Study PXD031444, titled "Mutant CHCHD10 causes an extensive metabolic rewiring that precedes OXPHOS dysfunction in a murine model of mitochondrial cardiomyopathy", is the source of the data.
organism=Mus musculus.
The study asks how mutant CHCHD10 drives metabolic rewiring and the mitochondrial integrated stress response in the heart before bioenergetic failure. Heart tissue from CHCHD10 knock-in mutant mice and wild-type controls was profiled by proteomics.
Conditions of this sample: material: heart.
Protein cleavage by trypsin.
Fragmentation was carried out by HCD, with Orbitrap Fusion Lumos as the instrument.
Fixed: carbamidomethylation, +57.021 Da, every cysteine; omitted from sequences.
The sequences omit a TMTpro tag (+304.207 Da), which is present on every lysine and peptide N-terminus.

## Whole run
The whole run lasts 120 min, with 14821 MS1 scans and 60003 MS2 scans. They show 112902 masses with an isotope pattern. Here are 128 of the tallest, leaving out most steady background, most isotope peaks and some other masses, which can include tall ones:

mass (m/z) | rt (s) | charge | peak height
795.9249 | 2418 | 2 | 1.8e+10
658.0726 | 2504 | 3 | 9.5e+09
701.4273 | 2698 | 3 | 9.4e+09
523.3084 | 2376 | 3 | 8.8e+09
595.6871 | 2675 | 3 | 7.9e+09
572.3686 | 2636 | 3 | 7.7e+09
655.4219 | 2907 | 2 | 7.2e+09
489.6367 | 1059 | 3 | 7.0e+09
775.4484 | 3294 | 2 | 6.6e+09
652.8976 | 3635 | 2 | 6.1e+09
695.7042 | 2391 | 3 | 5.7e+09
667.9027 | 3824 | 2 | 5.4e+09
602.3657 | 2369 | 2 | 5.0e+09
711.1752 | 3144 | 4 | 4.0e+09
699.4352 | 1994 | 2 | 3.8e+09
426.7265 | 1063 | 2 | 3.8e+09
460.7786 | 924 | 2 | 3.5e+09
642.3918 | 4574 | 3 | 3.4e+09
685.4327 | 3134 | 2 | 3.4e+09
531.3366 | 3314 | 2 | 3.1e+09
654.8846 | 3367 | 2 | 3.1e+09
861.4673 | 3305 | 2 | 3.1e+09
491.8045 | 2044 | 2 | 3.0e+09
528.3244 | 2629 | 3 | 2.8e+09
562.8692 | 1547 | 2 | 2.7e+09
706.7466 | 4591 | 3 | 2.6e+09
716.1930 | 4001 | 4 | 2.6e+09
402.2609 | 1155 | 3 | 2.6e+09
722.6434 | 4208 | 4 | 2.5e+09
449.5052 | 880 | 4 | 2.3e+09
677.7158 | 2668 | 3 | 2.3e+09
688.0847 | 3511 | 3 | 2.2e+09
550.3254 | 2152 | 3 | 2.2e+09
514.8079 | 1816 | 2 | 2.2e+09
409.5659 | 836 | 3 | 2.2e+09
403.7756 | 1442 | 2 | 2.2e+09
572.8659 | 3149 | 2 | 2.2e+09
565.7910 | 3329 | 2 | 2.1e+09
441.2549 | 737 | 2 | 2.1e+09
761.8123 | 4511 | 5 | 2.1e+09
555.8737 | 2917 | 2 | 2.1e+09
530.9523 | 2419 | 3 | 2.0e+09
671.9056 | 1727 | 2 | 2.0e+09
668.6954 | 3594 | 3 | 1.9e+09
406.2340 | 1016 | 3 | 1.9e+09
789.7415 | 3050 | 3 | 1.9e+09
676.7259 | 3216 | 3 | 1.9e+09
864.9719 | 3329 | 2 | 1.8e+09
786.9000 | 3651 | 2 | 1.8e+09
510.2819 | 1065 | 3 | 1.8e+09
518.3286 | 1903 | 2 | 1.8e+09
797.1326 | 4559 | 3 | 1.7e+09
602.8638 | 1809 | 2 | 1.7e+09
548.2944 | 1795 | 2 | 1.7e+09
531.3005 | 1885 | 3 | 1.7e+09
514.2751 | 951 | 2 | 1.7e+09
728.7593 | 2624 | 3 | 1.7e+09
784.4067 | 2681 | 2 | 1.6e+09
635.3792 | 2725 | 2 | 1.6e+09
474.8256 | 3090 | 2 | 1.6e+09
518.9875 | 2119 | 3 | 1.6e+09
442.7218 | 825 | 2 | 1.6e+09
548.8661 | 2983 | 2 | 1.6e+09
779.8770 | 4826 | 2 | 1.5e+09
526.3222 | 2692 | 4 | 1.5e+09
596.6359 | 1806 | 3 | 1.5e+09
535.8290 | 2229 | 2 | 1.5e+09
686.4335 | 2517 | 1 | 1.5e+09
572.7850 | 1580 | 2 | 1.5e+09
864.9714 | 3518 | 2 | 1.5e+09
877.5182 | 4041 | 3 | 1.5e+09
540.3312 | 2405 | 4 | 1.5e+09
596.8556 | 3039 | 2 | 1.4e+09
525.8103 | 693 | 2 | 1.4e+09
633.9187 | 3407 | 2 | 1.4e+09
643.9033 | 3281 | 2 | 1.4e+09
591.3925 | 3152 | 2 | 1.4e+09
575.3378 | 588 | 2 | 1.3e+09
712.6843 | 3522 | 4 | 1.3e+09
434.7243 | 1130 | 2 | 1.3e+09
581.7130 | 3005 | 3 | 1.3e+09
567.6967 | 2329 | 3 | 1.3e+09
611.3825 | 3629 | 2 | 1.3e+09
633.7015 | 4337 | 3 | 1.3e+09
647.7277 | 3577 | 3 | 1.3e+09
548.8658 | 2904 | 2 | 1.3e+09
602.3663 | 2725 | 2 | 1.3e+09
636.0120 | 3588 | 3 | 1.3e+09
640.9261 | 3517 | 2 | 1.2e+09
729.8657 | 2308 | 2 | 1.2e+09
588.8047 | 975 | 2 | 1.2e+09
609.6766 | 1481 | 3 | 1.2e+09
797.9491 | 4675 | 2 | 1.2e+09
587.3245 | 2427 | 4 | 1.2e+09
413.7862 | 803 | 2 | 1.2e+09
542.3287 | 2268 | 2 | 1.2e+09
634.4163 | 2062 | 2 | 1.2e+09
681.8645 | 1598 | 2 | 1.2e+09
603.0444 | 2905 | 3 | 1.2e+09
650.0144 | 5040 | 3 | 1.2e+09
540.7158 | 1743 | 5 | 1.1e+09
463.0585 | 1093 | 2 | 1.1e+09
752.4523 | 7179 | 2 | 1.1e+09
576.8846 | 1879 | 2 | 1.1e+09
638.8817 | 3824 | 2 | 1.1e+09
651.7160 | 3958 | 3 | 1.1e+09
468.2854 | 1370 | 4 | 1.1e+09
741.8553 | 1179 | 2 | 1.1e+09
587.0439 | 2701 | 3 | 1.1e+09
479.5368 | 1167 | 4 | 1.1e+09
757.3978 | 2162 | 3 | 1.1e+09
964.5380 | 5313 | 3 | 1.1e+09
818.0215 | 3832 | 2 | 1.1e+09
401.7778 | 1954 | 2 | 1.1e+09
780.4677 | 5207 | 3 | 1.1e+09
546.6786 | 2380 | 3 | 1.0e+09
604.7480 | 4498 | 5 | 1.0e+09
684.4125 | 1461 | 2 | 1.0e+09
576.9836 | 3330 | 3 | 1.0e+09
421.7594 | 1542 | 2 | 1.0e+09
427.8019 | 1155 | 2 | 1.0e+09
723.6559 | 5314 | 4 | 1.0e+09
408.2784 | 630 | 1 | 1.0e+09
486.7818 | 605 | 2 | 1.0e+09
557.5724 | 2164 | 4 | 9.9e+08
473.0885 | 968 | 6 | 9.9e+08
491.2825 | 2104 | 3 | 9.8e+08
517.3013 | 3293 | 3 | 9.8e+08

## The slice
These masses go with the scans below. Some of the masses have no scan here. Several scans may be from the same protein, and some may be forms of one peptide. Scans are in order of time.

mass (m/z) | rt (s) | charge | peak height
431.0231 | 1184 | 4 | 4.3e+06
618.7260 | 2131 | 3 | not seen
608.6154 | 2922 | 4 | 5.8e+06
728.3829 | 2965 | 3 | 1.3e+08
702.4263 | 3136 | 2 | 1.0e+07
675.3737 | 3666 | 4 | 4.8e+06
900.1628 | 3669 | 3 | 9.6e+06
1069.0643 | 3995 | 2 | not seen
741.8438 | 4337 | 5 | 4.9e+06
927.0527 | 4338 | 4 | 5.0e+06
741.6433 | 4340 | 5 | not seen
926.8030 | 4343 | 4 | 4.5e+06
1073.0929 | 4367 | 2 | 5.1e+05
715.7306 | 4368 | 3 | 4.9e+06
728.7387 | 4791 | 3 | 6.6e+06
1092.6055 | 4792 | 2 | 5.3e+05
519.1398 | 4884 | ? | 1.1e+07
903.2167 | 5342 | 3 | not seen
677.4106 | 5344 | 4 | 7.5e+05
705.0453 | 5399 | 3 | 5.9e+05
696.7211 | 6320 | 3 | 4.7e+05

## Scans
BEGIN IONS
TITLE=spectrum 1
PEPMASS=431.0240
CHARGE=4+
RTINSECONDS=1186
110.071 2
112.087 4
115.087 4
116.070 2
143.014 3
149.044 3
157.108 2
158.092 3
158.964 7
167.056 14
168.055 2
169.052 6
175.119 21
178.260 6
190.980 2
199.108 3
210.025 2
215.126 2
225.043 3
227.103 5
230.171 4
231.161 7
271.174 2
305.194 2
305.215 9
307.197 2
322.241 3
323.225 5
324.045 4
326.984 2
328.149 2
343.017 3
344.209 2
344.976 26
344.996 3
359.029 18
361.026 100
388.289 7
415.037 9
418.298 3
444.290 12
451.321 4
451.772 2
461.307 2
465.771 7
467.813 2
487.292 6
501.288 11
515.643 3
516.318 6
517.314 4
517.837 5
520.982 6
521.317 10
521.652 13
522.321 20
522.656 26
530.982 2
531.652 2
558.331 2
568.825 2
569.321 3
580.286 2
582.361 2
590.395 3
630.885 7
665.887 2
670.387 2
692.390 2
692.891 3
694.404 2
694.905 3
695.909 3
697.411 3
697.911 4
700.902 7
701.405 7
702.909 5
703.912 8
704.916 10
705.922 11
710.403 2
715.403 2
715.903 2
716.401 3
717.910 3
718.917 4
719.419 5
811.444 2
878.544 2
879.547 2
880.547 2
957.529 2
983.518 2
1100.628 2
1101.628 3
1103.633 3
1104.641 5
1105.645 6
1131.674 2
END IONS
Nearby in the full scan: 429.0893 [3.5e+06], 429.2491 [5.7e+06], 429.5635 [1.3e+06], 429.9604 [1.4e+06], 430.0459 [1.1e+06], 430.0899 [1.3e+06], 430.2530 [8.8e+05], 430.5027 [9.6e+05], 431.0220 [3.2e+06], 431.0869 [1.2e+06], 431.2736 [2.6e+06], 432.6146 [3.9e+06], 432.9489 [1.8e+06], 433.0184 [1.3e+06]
Fragment matches:
m/z 175.119: y1
m/z 501.288: b7^2+
m/z 305.215: whole tag
m/z 630.885: y9^2+
m/z 465.771: b6^2+
m/z 231.161: b1^2+
m/z 517.837: y7^2+
m/z 112.087: Imm-R-NH3
m/z 590.395: y2-NH3
m/z 158.092: y1-NH3
m/z 670.387: b3-NH3
m/z 344.209: b3^2+
m/z 271.174: b2-NH3^2+
m/z 582.361: y8^2+
m/z 157.108: y1-H2O
Peptide: RPETAAALKR [0.90]

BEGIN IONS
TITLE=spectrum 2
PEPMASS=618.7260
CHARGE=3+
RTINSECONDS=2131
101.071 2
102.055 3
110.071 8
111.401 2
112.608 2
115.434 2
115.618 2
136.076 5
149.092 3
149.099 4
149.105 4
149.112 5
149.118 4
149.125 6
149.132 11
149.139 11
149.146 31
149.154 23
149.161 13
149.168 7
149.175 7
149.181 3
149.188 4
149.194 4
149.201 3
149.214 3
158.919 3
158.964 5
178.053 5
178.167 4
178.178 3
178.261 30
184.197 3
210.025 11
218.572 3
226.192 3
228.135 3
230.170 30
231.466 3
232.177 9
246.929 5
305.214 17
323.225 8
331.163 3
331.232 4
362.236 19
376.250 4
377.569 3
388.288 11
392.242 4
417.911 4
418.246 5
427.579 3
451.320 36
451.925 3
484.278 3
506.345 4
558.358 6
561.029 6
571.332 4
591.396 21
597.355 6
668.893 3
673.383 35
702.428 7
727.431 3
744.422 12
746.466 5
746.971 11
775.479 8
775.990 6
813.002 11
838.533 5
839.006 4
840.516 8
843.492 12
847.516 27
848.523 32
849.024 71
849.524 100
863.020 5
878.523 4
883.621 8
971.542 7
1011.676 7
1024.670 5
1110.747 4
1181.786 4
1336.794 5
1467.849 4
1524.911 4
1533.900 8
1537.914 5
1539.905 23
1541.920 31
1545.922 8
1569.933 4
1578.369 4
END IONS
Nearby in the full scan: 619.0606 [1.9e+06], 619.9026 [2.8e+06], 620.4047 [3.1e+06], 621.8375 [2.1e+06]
Fragment matches:
m/z 451.320: y1
m/z 673.383: b4
m/z 591.396: y5^2+
m/z 362.236: b1
m/z 305.214: whole tag
m/z 843.492: b6
m/z 744.422: b5
m/z 746.971: y8^2+
m/z 883.621: y2
m/z 702.428: b8^2+
m/z 971.542: b7
m/z 1011.676: y3
m/z 558.358: b3
m/z 1110.747: y4
m/z 506.345: y3^2+
m/z 1181.786: y5
m/z 101.071: Imm-Q
Peptide: GPVDAVQKK [0.99]

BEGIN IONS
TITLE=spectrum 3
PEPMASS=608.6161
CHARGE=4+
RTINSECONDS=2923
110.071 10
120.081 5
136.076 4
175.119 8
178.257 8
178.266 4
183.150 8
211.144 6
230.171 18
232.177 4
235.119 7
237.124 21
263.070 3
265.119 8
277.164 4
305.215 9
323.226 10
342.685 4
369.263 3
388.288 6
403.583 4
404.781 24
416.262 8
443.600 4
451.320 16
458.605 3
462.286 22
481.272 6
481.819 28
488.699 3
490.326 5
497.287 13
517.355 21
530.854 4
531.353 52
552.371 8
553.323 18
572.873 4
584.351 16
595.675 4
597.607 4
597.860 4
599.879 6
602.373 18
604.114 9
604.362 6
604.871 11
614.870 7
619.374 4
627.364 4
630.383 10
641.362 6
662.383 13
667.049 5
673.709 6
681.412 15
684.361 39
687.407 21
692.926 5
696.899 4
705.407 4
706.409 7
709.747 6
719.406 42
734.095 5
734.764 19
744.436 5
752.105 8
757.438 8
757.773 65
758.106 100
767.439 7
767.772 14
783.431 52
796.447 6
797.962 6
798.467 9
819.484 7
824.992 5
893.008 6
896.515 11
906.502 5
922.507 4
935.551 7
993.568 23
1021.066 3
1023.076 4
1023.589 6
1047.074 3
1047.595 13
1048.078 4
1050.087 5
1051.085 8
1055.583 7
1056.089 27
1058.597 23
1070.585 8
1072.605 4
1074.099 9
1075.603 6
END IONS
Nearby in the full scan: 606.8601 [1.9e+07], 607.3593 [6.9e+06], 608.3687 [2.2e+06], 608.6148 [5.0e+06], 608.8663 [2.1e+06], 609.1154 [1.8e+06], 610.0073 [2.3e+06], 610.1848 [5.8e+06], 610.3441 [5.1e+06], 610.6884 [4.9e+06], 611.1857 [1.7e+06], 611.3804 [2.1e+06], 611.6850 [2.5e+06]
Fragment matches:
m/z 462.286: y6^3+
m/z 584.351: b11^3+
m/z 451.320: y1
m/z 681.412: y3
m/z 1047.595: b8
m/z 305.215: whole tag
m/z 798.467: y8-NH3^2+
m/z 604.114: prec-H2O^4+
m/z 552.371: y2
m/z 819.484: b6
m/z 706.409: b5
m/z 614.870: y5^2+
m/z 935.551: y11^2+
m/z 604.362: prec-NH3^4+
m/z 796.447: y4
m/z 692.926: y6^2+
m/z 619.374: b4
m/z 627.364: b12^3+
Peptide: GTVGSILDRKDETK [0.90]
Likely co-fragmented peptide: KAPGVM[Oxidation]DNPLVMHQLR, 4+, precursor 608.35. Ions: y1 175.119, y3 416.262, y4 553.323, y5 684.361, y6 783.431, y7 896.515, y8 993.568

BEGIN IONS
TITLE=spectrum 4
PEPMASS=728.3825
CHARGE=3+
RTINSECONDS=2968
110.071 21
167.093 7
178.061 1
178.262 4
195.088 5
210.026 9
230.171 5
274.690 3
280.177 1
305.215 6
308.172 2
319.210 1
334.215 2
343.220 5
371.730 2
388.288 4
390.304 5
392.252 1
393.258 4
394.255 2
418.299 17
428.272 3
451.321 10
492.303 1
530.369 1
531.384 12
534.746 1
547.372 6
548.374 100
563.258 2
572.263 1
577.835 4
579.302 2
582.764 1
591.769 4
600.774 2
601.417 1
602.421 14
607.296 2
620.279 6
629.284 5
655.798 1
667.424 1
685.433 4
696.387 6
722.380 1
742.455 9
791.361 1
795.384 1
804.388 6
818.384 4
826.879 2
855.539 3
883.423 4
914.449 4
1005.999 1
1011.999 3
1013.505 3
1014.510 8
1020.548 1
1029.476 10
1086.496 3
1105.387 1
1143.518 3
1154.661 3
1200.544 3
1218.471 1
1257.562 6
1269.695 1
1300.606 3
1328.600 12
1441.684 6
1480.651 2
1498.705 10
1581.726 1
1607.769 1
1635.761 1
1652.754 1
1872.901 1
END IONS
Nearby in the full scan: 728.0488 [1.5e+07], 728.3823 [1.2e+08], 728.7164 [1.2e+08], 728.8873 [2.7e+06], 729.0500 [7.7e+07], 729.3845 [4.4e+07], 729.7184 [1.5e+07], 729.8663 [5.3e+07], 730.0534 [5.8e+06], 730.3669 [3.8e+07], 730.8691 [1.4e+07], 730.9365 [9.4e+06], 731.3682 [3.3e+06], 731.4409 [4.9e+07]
Fragment matches: none made
Peptide: not identified

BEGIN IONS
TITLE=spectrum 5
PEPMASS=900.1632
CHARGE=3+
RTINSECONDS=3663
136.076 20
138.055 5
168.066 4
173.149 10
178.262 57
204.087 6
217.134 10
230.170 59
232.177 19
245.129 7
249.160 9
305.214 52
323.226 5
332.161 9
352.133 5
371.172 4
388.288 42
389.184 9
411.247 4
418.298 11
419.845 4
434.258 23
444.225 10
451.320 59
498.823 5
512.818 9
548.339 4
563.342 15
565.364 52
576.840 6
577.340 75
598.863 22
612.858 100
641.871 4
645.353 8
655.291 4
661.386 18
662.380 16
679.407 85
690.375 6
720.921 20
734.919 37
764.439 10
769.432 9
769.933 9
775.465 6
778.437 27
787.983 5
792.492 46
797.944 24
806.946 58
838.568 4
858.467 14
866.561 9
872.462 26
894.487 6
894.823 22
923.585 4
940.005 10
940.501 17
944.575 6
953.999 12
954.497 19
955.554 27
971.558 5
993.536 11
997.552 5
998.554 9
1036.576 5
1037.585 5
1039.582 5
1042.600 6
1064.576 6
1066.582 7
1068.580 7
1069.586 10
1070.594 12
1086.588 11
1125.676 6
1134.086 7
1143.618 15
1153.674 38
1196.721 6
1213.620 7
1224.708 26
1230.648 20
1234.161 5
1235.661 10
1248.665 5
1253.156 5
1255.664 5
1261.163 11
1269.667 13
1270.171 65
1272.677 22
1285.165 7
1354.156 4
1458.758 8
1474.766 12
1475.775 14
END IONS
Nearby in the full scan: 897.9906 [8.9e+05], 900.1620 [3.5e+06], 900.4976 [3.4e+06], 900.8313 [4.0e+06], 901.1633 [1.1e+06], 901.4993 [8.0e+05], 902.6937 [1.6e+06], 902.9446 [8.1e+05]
Fragment matches:
m/z 612.858: b6^2+
m/z 679.407: y3
m/z 577.340: b5^2+
m/z 451.320: y1
m/z 806.946: b10^2+
m/z 565.364: y2
m/z 305.214: whole tag
m/z 792.492: y4
m/z 1153.674: b5
m/z 734.919: b8^2+
m/z 778.437: b9^2+
m/z 955.554: y5
m/z 872.462: b11^2+
m/z 1224.708: b6
m/z 797.944: b10-H2O^2+
m/z 434.258: b1
m/z 1230.648: y8
m/z 136.076: Imm-Y
m/z 954.497: b12^2+ iso1
m/z 661.386: b7^2+
m/z 662.380: y3-NH3
m/z 1143.618: y7
m/z 1475.775: y10 iso1
m/z 1474.766: y10
m/z 953.999: b12^2+
m/z 1086.588: y6
m/z 217.134: PF-CO internal
m/z 769.933: b9-H2O^2+ iso1
m/z 866.561: b2
m/z 769.432: b9-H2O^2+
m/z 332.161: PFS internal
m/z 389.184: PFSG internal
m/z 512.818: b4^2+
m/z 245.129: PF internal
m/z 1213.620: y8-NH3
m/z 1196.721: a6
m/z 775.465: y4-NH3
m/z 894.487: prec-NH3^3+
m/z 1125.676: a5
m/z 352.133: GMY internal
m/z 548.339: y2-NH3
m/z 923.585: b3
m/z 838.568: a2
Peptide: EKGTEAPFSGMYLNNK [0.99]

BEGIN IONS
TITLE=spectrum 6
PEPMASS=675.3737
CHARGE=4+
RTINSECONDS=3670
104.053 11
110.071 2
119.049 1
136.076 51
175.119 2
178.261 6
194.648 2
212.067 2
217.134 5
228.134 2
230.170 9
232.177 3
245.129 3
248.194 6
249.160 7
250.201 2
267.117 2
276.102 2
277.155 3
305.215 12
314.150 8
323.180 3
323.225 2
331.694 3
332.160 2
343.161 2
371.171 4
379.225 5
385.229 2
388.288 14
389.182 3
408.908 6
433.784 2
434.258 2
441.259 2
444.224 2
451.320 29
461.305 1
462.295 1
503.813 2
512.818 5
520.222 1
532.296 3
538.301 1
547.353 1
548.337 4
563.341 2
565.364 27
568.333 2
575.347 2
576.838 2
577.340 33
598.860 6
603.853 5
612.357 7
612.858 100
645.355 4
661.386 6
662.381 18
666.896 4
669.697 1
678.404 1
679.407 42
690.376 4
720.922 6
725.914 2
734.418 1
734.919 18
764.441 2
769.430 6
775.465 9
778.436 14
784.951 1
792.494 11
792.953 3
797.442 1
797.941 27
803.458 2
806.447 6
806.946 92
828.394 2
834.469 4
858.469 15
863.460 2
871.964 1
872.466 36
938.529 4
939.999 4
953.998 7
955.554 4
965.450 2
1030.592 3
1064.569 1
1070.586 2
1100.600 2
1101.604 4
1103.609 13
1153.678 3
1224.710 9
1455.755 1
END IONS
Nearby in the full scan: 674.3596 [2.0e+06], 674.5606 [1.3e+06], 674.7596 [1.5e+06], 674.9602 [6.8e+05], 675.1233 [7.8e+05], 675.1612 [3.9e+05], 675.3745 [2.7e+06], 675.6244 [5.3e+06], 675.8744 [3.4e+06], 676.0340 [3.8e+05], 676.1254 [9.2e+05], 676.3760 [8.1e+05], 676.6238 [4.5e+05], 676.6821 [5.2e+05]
Same neutral mass as scan 5, in a different charge state and at about the same time. Shared peaks include scan 5's b10^2+, b11^2+, b12^2+, y1, y2, y3, y4 and y5.
Fragment matches:
m/z 612.858: b6^2+
m/z 806.946: b10^2+
m/z 136.076: Imm-Y
m/z 679.407: y3
m/z 872.466: b11^2+
m/z 577.340: b5^2+
m/z 451.320: y1
m/z 797.941: b10-H2O^2+
m/z 565.364: y2
m/z 734.919: b8^2+
m/z 662.381: y3-NH3
m/z 778.436: b9^2+
m/z 305.215: whole tag
m/z 792.494: y4
m/z 104.053: Imm-M
m/z 775.465: y4-NH3
m/z 1224.710: b6
m/z 314.150: PFS-H2O internal
m/z 953.998: b12^2+
m/z 249.160: YL-CO internal
m/z 661.386: b7^2+
m/z 769.430: b9-H2O^2+
m/z 603.853: b6-H2O^2+
m/z 217.134: PF-CO internal
m/z 512.818: b4^2+
m/z 955.554: y5
m/z 548.337: y2-NH3
m/z 938.529: y5-NH3
m/z 1153.678: b5
m/z 389.182: PFSG internal
m/z 245.129: PF internal
m/z 331.694: y3-NH3^2+
m/z 277.155: YL internal
m/z 228.134: LN internal
m/z 434.258: b1
m/z 332.160: PFS internal
m/z 725.914: b8-H2O^2+
m/z 863.460: b11-H2O^2+
m/z 568.333: b5-H2O^2+
m/z 433.784: b2^2+
m/z 503.813: b4-H2O^2+
m/z 276.102: SGM internal
m/z 520.222: PFSGM internal
m/z 462.295: b3^2+
m/z 547.353: y2-H2O
Peptide: EKGTEAPFSGMYLNNK [0.99]

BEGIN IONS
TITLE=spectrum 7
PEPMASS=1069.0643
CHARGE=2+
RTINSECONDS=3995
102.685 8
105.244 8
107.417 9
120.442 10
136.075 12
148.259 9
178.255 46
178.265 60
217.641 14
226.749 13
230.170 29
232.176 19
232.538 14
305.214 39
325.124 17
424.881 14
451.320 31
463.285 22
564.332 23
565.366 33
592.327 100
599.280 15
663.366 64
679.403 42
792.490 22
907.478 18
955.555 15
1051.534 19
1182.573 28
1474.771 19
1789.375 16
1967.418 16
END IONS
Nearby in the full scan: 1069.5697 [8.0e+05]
Against scan 6, the neutral mass is about 561.35 Da lighter. Recurring here: scan 6's y1, y2, y3, y4 and y5. Moved by the same mass: scan 6's b5 to 592.327 (b3 here), b6 to 663.366 (b4 here).
Fragment matches:
m/z 592.327: b3
m/z 663.366: b4
m/z 679.403: y3
m/z 305.214: whole tag
m/z 565.366: y2
m/z 451.320: y1
m/z 1182.573: b9
m/z 564.332: a3
m/z 792.490: y4
m/z 463.285: b2
m/z 1051.534: b8
m/z 1474.771: y10
m/z 907.478: b6
m/z 955.555: y5
m/z 136.075: Imm-Y
Peptide: GTEAPFSGMYLNNK [0.99]

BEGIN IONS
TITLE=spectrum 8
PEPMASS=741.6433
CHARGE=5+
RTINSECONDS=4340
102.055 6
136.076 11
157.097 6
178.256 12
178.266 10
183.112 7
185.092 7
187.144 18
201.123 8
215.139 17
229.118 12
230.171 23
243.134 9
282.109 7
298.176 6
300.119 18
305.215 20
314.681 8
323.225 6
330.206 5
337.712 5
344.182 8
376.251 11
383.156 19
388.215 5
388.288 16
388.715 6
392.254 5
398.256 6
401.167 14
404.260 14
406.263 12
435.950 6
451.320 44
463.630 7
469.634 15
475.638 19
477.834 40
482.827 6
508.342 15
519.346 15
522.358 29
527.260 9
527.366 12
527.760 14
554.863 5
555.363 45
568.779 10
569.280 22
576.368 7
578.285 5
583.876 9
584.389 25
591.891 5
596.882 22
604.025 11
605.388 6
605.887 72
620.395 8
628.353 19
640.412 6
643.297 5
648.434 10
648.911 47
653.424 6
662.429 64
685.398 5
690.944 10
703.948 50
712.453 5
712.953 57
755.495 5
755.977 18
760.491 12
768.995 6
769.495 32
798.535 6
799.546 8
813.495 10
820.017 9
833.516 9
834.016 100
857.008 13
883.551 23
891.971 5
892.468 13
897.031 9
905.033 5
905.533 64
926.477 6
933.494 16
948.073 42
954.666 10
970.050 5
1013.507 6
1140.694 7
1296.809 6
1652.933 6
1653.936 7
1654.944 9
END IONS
Fragment matches:
m/z 834.016: b10^2+
m/z 605.887: b6^2+
m/z 905.533: y11^2+
m/z 662.429: b7^2+
m/z 712.953: b8^2+
m/z 703.948: b8-H2O^2+
m/z 648.911: y6^2+
m/z 555.363: b5^2+
m/z 451.320: y1
m/z 948.073: b12^2+
m/z 477.834: y3^2+
m/z 769.495: b9^2+
m/z 522.358: y2
m/z 584.389: y5^2+
m/z 883.551: b11^2+
m/z 596.882: b6-H2O^2+
m/z 305.215: whole tag
m/z 187.144: LT-CO internal
m/z 755.977: y8^2+
m/z 300.119: PSD internal
m/z 215.139: LT internal
m/z 519.346: b2
m/z 401.167: PSDT internal
m/z 857.008: y10^2+
m/z 527.366: y4^2+
m/z 229.118: EV internal
m/z 760.491: b9-H2O^2+
m/z 406.263: b1
m/z 604.025: y11^3+
m/z 954.666: y3
m/z 813.495: y9^2+
m/z 243.134: LE internal
m/z 201.123: EV-CO internal
m/z 344.182: TLE internal
m/z 620.395: b3
m/z 185.092: PS internal
m/z 282.109: PSD-H2O internal
m/z 102.055: Imm-E
m/z 1296.809: y6
m/z 653.424: b7-H2O^2+
m/z 157.097: PS-CO internal
m/z 970.050: y12^2+
m/z 643.297: PSDTIE internal
Peptide: TLTGKTITLEVEPSDTIENVKAK [0.99]

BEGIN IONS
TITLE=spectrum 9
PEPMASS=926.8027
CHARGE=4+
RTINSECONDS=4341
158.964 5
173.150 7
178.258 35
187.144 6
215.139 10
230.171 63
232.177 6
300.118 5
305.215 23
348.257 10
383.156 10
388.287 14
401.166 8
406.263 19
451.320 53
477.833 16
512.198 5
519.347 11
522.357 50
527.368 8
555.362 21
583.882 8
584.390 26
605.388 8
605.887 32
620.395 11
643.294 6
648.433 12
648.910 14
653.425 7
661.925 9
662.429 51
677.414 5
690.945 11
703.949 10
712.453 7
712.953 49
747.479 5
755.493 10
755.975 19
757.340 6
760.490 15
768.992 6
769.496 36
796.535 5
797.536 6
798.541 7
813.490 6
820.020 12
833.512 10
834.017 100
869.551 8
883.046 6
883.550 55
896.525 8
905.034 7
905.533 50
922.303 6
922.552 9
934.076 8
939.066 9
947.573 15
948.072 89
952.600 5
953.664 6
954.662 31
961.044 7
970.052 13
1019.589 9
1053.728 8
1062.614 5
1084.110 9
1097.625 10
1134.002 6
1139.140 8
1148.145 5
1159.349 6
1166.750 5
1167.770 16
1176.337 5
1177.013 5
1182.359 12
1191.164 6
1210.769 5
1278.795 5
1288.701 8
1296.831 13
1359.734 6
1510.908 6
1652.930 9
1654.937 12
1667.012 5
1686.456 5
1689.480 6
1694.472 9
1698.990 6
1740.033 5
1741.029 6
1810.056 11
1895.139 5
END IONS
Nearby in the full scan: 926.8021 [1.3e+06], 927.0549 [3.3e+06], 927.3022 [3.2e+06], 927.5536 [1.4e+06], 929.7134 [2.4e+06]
The same neutral mass as scan 8, at another charge and at about the same time. Shared peaks include that scan's y3^2+, y4^2+, y5^2+, y6^2+, y8^2+, y9^2+, y11^2+ and y12^2+.
Fragment matches:
m/z 834.017: b10^2+
m/z 948.072: b12^2+
m/z 883.550: b11^2+
m/z 451.320: y1
m/z 662.429: b7^2+
m/z 905.533: y11^2+
m/z 522.357: y2
m/z 712.953: b8^2+
m/z 769.496: b9^2+
m/z 605.887: b6^2+
m/z 954.662: y3
m/z 584.390: y5^2+
m/z 305.215: whole tag
m/z 555.362: b5^2+
m/z 755.975: y8^2+
m/z 406.263: b1
m/z 1167.770: y5
m/z 477.833: y3^2+
m/z 760.490: b9-H2O^2+
m/z 648.910: y6^2+
m/z 970.052: y12^2+
m/z 519.347: b2
m/z 1810.056: y11
m/z 620.395: b3
m/z 215.139: LT internal
m/z 703.949: b8-H2O^2+
m/z 1097.625: b15^2+
m/z 939.066: b12-H2O^2+
m/z 1084.110: y14^2+
m/z 1019.589: y13^2+
m/z 922.552: prec-NH3^4+
m/z 401.166: PSDT internal
m/z 1053.728: y4
m/z 527.368: y4^2+
m/z 1139.140: b16-H2O^2+
m/z 896.525: y11-H2O^2+
m/z 961.044: y12-H2O^2+
m/z 653.425: b7-H2O^2+
m/z 643.294: PSDTIE internal
m/z 922.303: prec-H2O^4+
m/z 813.490: y9^2+
m/z 187.144: LT-CO internal
m/z 1895.139: b12
m/z 1210.769: b6
m/z 677.414: b4
m/z 1062.614: y21^3+
m/z 300.118: PSD internal
m/z 1667.012: b10
m/z 1278.795: y6-H2O
m/z 1148.145: b16^2+
Peptide: TLTGKTITLEVEPSDTIENVKAK [0.99]

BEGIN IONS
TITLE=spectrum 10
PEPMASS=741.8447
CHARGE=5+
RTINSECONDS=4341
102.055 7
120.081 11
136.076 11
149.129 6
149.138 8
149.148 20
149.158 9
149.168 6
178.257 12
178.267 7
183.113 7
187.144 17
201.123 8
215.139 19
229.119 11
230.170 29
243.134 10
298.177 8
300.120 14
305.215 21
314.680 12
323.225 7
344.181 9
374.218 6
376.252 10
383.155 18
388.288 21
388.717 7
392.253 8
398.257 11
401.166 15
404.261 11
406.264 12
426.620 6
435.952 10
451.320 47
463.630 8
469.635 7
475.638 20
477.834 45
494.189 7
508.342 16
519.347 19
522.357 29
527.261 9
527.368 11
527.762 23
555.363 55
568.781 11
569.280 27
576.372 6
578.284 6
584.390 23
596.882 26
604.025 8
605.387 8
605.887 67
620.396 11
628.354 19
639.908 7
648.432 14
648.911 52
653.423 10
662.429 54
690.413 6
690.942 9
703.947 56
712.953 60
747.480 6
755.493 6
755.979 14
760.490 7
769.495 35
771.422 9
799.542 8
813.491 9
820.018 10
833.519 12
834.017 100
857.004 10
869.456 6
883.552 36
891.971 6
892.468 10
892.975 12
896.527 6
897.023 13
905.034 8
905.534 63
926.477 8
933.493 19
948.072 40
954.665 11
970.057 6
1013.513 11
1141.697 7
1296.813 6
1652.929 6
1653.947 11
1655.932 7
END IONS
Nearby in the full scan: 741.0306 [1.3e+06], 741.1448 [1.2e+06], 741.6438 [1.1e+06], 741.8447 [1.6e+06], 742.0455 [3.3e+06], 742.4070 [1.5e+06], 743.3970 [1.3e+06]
Fragment matches:
m/z 834.017: b10^2+
m/z 605.887: b6^2+
m/z 905.534: y11^2+
m/z 712.953: b8^2+
m/z 703.947: b8-H2O^2+
m/z 555.363: b5^2+
m/z 662.429: b7^2+
m/z 648.911: y6^2+
m/z 451.320: y1
m/z 477.834: y3^2+
m/z 948.072: b12^2+
m/z 883.552: b11^2+
m/z 769.495: b9^2+
m/z 522.357: y2
m/z 596.882: b6-H2O^2+
m/z 584.390: y5^2+
m/z 305.215: whole tag
m/z 519.347: b2
m/z 215.139: LT internal
m/z 187.144: LT-CO internal
m/z 401.166: PSDT internal
m/z 300.120: PSD internal
m/z 755.979: y8^2+
m/z 897.023: y11-NH3^2+
m/z 406.264: b1
m/z 620.396: b3
m/z 954.665: y3
m/z 229.119: EV internal
m/z 527.368: y4^2+
m/z 243.134: LE internal
m/z 653.423: b7-H2O^2+
m/z 857.004: y10^2+
m/z 344.181: TLE internal
m/z 813.491: y9^2+
m/z 604.025: y11^3+
m/z 201.123: EV-CO internal
m/z 760.490: b9-H2O^2+
m/z 102.055: Imm-E
m/z 639.908: y6-H2O^2+
m/z 970.057: y12^2+
m/z 896.527: y11-H2O^2+
m/z 1296.813: y6
Peptide: TLTGKTITLEVEPSDTIENVKAK isolated at M+1 [0.99]

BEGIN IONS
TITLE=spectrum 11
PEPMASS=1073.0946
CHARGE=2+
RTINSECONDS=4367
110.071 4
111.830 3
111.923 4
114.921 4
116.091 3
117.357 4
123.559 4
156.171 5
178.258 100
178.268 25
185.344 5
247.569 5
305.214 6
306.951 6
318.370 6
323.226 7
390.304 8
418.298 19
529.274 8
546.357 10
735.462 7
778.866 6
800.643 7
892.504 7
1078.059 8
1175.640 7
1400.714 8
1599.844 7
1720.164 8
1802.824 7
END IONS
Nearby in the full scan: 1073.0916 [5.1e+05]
Fragment matches:
m/z 418.298: b1
m/z 546.357: b2
m/z 529.274: y4
m/z 1400.714: y12
m/z 390.304: a1
m/z 1599.844: y14
m/z 892.504: b5
m/z 305.214: whole tag
Peptide: IQAQFAQLGQLNPQER [0.90]

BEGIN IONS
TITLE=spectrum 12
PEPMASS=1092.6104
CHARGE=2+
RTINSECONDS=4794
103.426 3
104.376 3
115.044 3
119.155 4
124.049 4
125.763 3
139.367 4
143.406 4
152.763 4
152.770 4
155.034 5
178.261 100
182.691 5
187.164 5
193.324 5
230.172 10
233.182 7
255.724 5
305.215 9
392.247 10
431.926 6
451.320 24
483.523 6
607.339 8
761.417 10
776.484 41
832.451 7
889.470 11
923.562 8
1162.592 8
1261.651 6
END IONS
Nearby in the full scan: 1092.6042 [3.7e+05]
Fragment matches:
m/z 776.484: y4
m/z 451.320: y1
m/z 889.470: b8
m/z 761.417: b6
m/z 392.247: b1
m/z 305.215: whole tag
m/z 607.339: b4
m/z 923.562: y5
m/z 1162.592: b10
m/z 832.451: b7
m/z 1261.651: b11
Peptide: STGGPGAGLCVFPLDK [0.90]

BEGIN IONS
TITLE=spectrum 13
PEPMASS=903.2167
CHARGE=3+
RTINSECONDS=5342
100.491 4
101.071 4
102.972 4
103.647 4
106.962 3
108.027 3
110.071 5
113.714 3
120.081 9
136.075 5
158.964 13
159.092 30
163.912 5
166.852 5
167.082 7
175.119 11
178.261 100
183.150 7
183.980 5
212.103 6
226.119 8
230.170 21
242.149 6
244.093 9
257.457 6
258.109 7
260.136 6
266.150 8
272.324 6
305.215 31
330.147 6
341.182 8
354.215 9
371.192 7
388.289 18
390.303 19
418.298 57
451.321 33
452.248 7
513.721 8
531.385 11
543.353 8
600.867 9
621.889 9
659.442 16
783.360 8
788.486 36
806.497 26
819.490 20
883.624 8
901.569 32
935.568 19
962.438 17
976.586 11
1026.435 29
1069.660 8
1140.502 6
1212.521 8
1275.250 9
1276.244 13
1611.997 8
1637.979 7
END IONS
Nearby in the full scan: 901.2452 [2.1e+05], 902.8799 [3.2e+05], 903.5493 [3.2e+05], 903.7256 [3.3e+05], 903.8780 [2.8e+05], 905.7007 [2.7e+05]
Fragment matches:
m/z 418.298: b1
m/z 788.486: b4
m/z 451.321: y1
m/z 901.569: b5
m/z 305.215: whole tag
m/z 819.490: y9^2+
m/z 390.303: a1
m/z 659.442: b3
m/z 531.385: b2
m/z 266.150: PAP internal
m/z 1069.660: b7
m/z 883.624: y2
m/z 1637.979: y9
m/z 371.192: LQE internal
m/z 101.071: Imm-Q
Peptide: ILQELPAPLLDDNSKK isolated at M+1 [0.99]

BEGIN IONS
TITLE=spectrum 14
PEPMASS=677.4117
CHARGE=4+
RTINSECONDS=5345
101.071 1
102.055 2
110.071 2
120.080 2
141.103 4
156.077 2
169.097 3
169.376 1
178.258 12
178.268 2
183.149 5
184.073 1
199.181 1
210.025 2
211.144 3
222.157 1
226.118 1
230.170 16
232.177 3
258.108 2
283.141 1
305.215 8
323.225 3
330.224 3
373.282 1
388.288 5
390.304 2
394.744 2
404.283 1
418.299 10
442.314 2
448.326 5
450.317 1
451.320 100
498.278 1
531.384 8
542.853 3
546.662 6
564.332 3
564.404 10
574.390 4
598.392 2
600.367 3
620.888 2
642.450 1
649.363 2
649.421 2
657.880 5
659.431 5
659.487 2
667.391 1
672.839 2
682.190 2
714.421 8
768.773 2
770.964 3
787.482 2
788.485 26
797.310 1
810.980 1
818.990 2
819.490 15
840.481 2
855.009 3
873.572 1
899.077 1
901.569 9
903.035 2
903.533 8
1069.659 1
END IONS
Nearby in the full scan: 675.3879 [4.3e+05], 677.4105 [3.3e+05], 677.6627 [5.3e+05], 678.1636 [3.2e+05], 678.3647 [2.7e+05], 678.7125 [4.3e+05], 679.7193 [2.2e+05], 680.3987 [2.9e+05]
Fragment matches:
m/z 451.320: y1
m/z 788.485: b4
m/z 819.490: y9^2+
m/z 418.299: b1
m/z 901.569: b5
m/z 305.215: whole tag
m/z 531.384: b2
m/z 903.533: y11^2+
m/z 714.421: y7^2+
m/z 546.662: y9^3+
m/z 657.880: y6^2+
m/z 183.149: LP-CO internal
m/z 141.103: PA-CO internal
m/z 770.964: y8^2+
m/z 211.144: LP internal
m/z 169.097: PA internal
m/z 600.367: y5^2+
m/z 855.009: y10^2+
m/z 542.853: y4^2+
m/z 442.314: y2^2+
m/z 649.363: y6-NH3^2+
m/z 390.304: a1
m/z 102.055: Imm-E
m/z 258.108: QE internal
m/z 1069.659: b7
m/z 873.572: a5
m/z 810.980: y9-NH3^2+
m/z 101.071: Imm-Q
Peptide: ILQELPAPLLDDNSKK [0.99]

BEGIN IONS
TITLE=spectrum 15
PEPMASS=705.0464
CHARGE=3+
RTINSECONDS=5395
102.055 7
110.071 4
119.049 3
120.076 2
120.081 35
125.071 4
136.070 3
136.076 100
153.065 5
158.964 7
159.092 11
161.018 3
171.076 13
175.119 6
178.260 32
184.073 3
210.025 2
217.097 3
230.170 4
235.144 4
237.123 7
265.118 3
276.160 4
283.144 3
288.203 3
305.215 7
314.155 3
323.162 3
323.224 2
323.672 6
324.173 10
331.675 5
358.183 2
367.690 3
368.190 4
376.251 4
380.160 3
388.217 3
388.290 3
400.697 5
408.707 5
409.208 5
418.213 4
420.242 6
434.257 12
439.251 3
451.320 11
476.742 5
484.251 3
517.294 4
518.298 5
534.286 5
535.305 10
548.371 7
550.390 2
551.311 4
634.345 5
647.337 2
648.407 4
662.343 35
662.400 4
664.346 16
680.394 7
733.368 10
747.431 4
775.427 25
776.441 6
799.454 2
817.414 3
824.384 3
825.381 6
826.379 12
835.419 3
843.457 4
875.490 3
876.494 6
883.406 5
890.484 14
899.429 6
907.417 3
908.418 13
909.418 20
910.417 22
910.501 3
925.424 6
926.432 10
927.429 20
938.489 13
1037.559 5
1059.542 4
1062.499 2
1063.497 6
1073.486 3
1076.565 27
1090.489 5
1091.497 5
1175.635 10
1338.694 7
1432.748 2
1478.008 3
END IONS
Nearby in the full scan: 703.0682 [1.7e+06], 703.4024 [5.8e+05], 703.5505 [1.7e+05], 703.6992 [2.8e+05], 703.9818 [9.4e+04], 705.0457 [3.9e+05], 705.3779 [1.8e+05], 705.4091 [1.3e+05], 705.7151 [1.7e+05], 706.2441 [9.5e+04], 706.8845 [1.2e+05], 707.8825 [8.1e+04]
Fragment matches:
m/z 136.076: Imm-Y
m/z 120.081: Imm-F
m/z 662.343: b3
m/z 1076.565: y8
m/z 775.427: b4
m/z 890.484: y7
m/z 938.489: b5
m/z 159.092: Imm-W
m/z 1175.635: y9
m/z 305.215: whole tag
m/z 1338.694: y10
m/z 420.242: b1
m/z 776.441: y6
m/z 175.119: y1
m/z 1037.559: b6
m/z 534.286: b2
m/z 634.345: a3
m/z 1059.542: y8-NH3
m/z 747.431: a4
m/z 662.400: y5
m/z 288.203: y2
m/z 910.501: a5
Peptide: DNQLYVWNNNFILR [0.99]

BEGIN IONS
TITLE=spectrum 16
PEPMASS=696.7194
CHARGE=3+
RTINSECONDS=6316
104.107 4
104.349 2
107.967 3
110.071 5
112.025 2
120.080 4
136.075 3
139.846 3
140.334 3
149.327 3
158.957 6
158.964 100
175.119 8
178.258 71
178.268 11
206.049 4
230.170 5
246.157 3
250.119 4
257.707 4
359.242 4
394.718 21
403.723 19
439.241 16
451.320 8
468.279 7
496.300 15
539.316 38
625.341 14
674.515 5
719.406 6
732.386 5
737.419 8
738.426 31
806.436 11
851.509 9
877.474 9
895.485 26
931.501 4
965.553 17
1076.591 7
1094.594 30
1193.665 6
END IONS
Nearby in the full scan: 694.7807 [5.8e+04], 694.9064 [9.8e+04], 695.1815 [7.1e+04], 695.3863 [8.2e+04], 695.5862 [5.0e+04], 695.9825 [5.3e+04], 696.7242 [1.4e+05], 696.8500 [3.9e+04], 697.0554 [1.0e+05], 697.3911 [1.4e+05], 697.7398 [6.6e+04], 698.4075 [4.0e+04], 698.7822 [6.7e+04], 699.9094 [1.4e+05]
Fragment matches:
m/z 539.316: b2
m/z 738.426: y6
m/z 1094.594: y9
m/z 895.485: b6
m/z 965.553: y8
m/z 496.300: y4
m/z 625.341: y5
m/z 806.436: b5-H2O
m/z 851.509: y7
m/z 877.474: b6-H2O
m/z 737.419: b4
m/z 175.119: y1
m/z 468.279: b1
m/z 1076.591: y9-H2O
m/z 719.406: b4-H2O
m/z 1193.665: y10
m/z 110.071: Imm-H
m/z 359.242: y3
m/z 136.075: Imm-Y
m/z 246.157: y2
Peptide: YAPTSAVENILEHLAR [0.99]

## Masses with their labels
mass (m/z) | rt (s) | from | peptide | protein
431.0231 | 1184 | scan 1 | RPETAAALKR | Mrps6
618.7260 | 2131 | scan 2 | GPVDAVQKK | Plxnb2
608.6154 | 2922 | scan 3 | GTVGSILDRKDETK | Abce1
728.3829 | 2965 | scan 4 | unlabelled | -
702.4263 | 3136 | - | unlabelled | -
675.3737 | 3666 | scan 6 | EKGTEAPFSGMYLNNK | Msrb2
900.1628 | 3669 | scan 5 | EKGTEAPFSGMYLNNK | Msrb2
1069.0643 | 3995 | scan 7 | GTEAPFSGMYLNNK | Msrb2
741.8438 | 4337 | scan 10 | TLTGKTITLEVEPSDTIENVKAK isolated at M+1 | Rps27a (or a close relative)
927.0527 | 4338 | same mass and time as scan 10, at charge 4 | TLTGKTITLEVEPSDTIENVKAK isolated at M+1 | Rps27a (or a close relative)
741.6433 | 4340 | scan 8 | TLTGKTITLEVEPSDTIENVKAK | Rps27a (or a close relative)
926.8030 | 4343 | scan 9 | TLTGKTITLEVEPSDTIENVKAK | Rps27a (or a close relative)
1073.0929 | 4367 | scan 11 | IQAQFAQLGQLNPQER | Stat5b (or a close relative)
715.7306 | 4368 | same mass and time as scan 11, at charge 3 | IQAQFAQLGQLNPQER | Stat5b (or a close relative)
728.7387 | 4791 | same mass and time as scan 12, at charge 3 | STGGPGAGLCVFPLDK | Plxnb2
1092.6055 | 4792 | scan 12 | STGGPGAGLCVFPLDK | Plxnb2
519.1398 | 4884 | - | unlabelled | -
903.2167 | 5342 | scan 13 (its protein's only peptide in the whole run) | ILQELPAPLLDDNSKK isolated at M+1 | Elp4 (rests on one peptide)
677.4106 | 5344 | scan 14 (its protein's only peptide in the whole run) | ILQELPAPLLDDNSKK | Elp4 (rests on one peptide)
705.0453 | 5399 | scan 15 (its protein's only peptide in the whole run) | DNQLYVWNNNFILR | Adgrl2 (rests on one peptide)
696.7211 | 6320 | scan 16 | YAPTSAVENILEHLAR | Mrps6

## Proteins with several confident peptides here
- Scans 1 and 16: 2 peptides of Small ribosomal subunit protein bS6m (Mrps6, P58064). These scans cover residues 15-24 and 69-84 of its 125 residues.
- Scans 2 and 12: 2 peptides of Plexin-B2 (Plxnb2, B2RXS4). These scans cover residues 304-319 and 1439-1447 of its 1842 residues.
- Scans 5, 6 and 7: 2 peptides of Methionine-R-sulfoxide reductase B2, mitochondrial (Msrb2, Q78J03). These scans cover residues 61-76 of its 175 residues.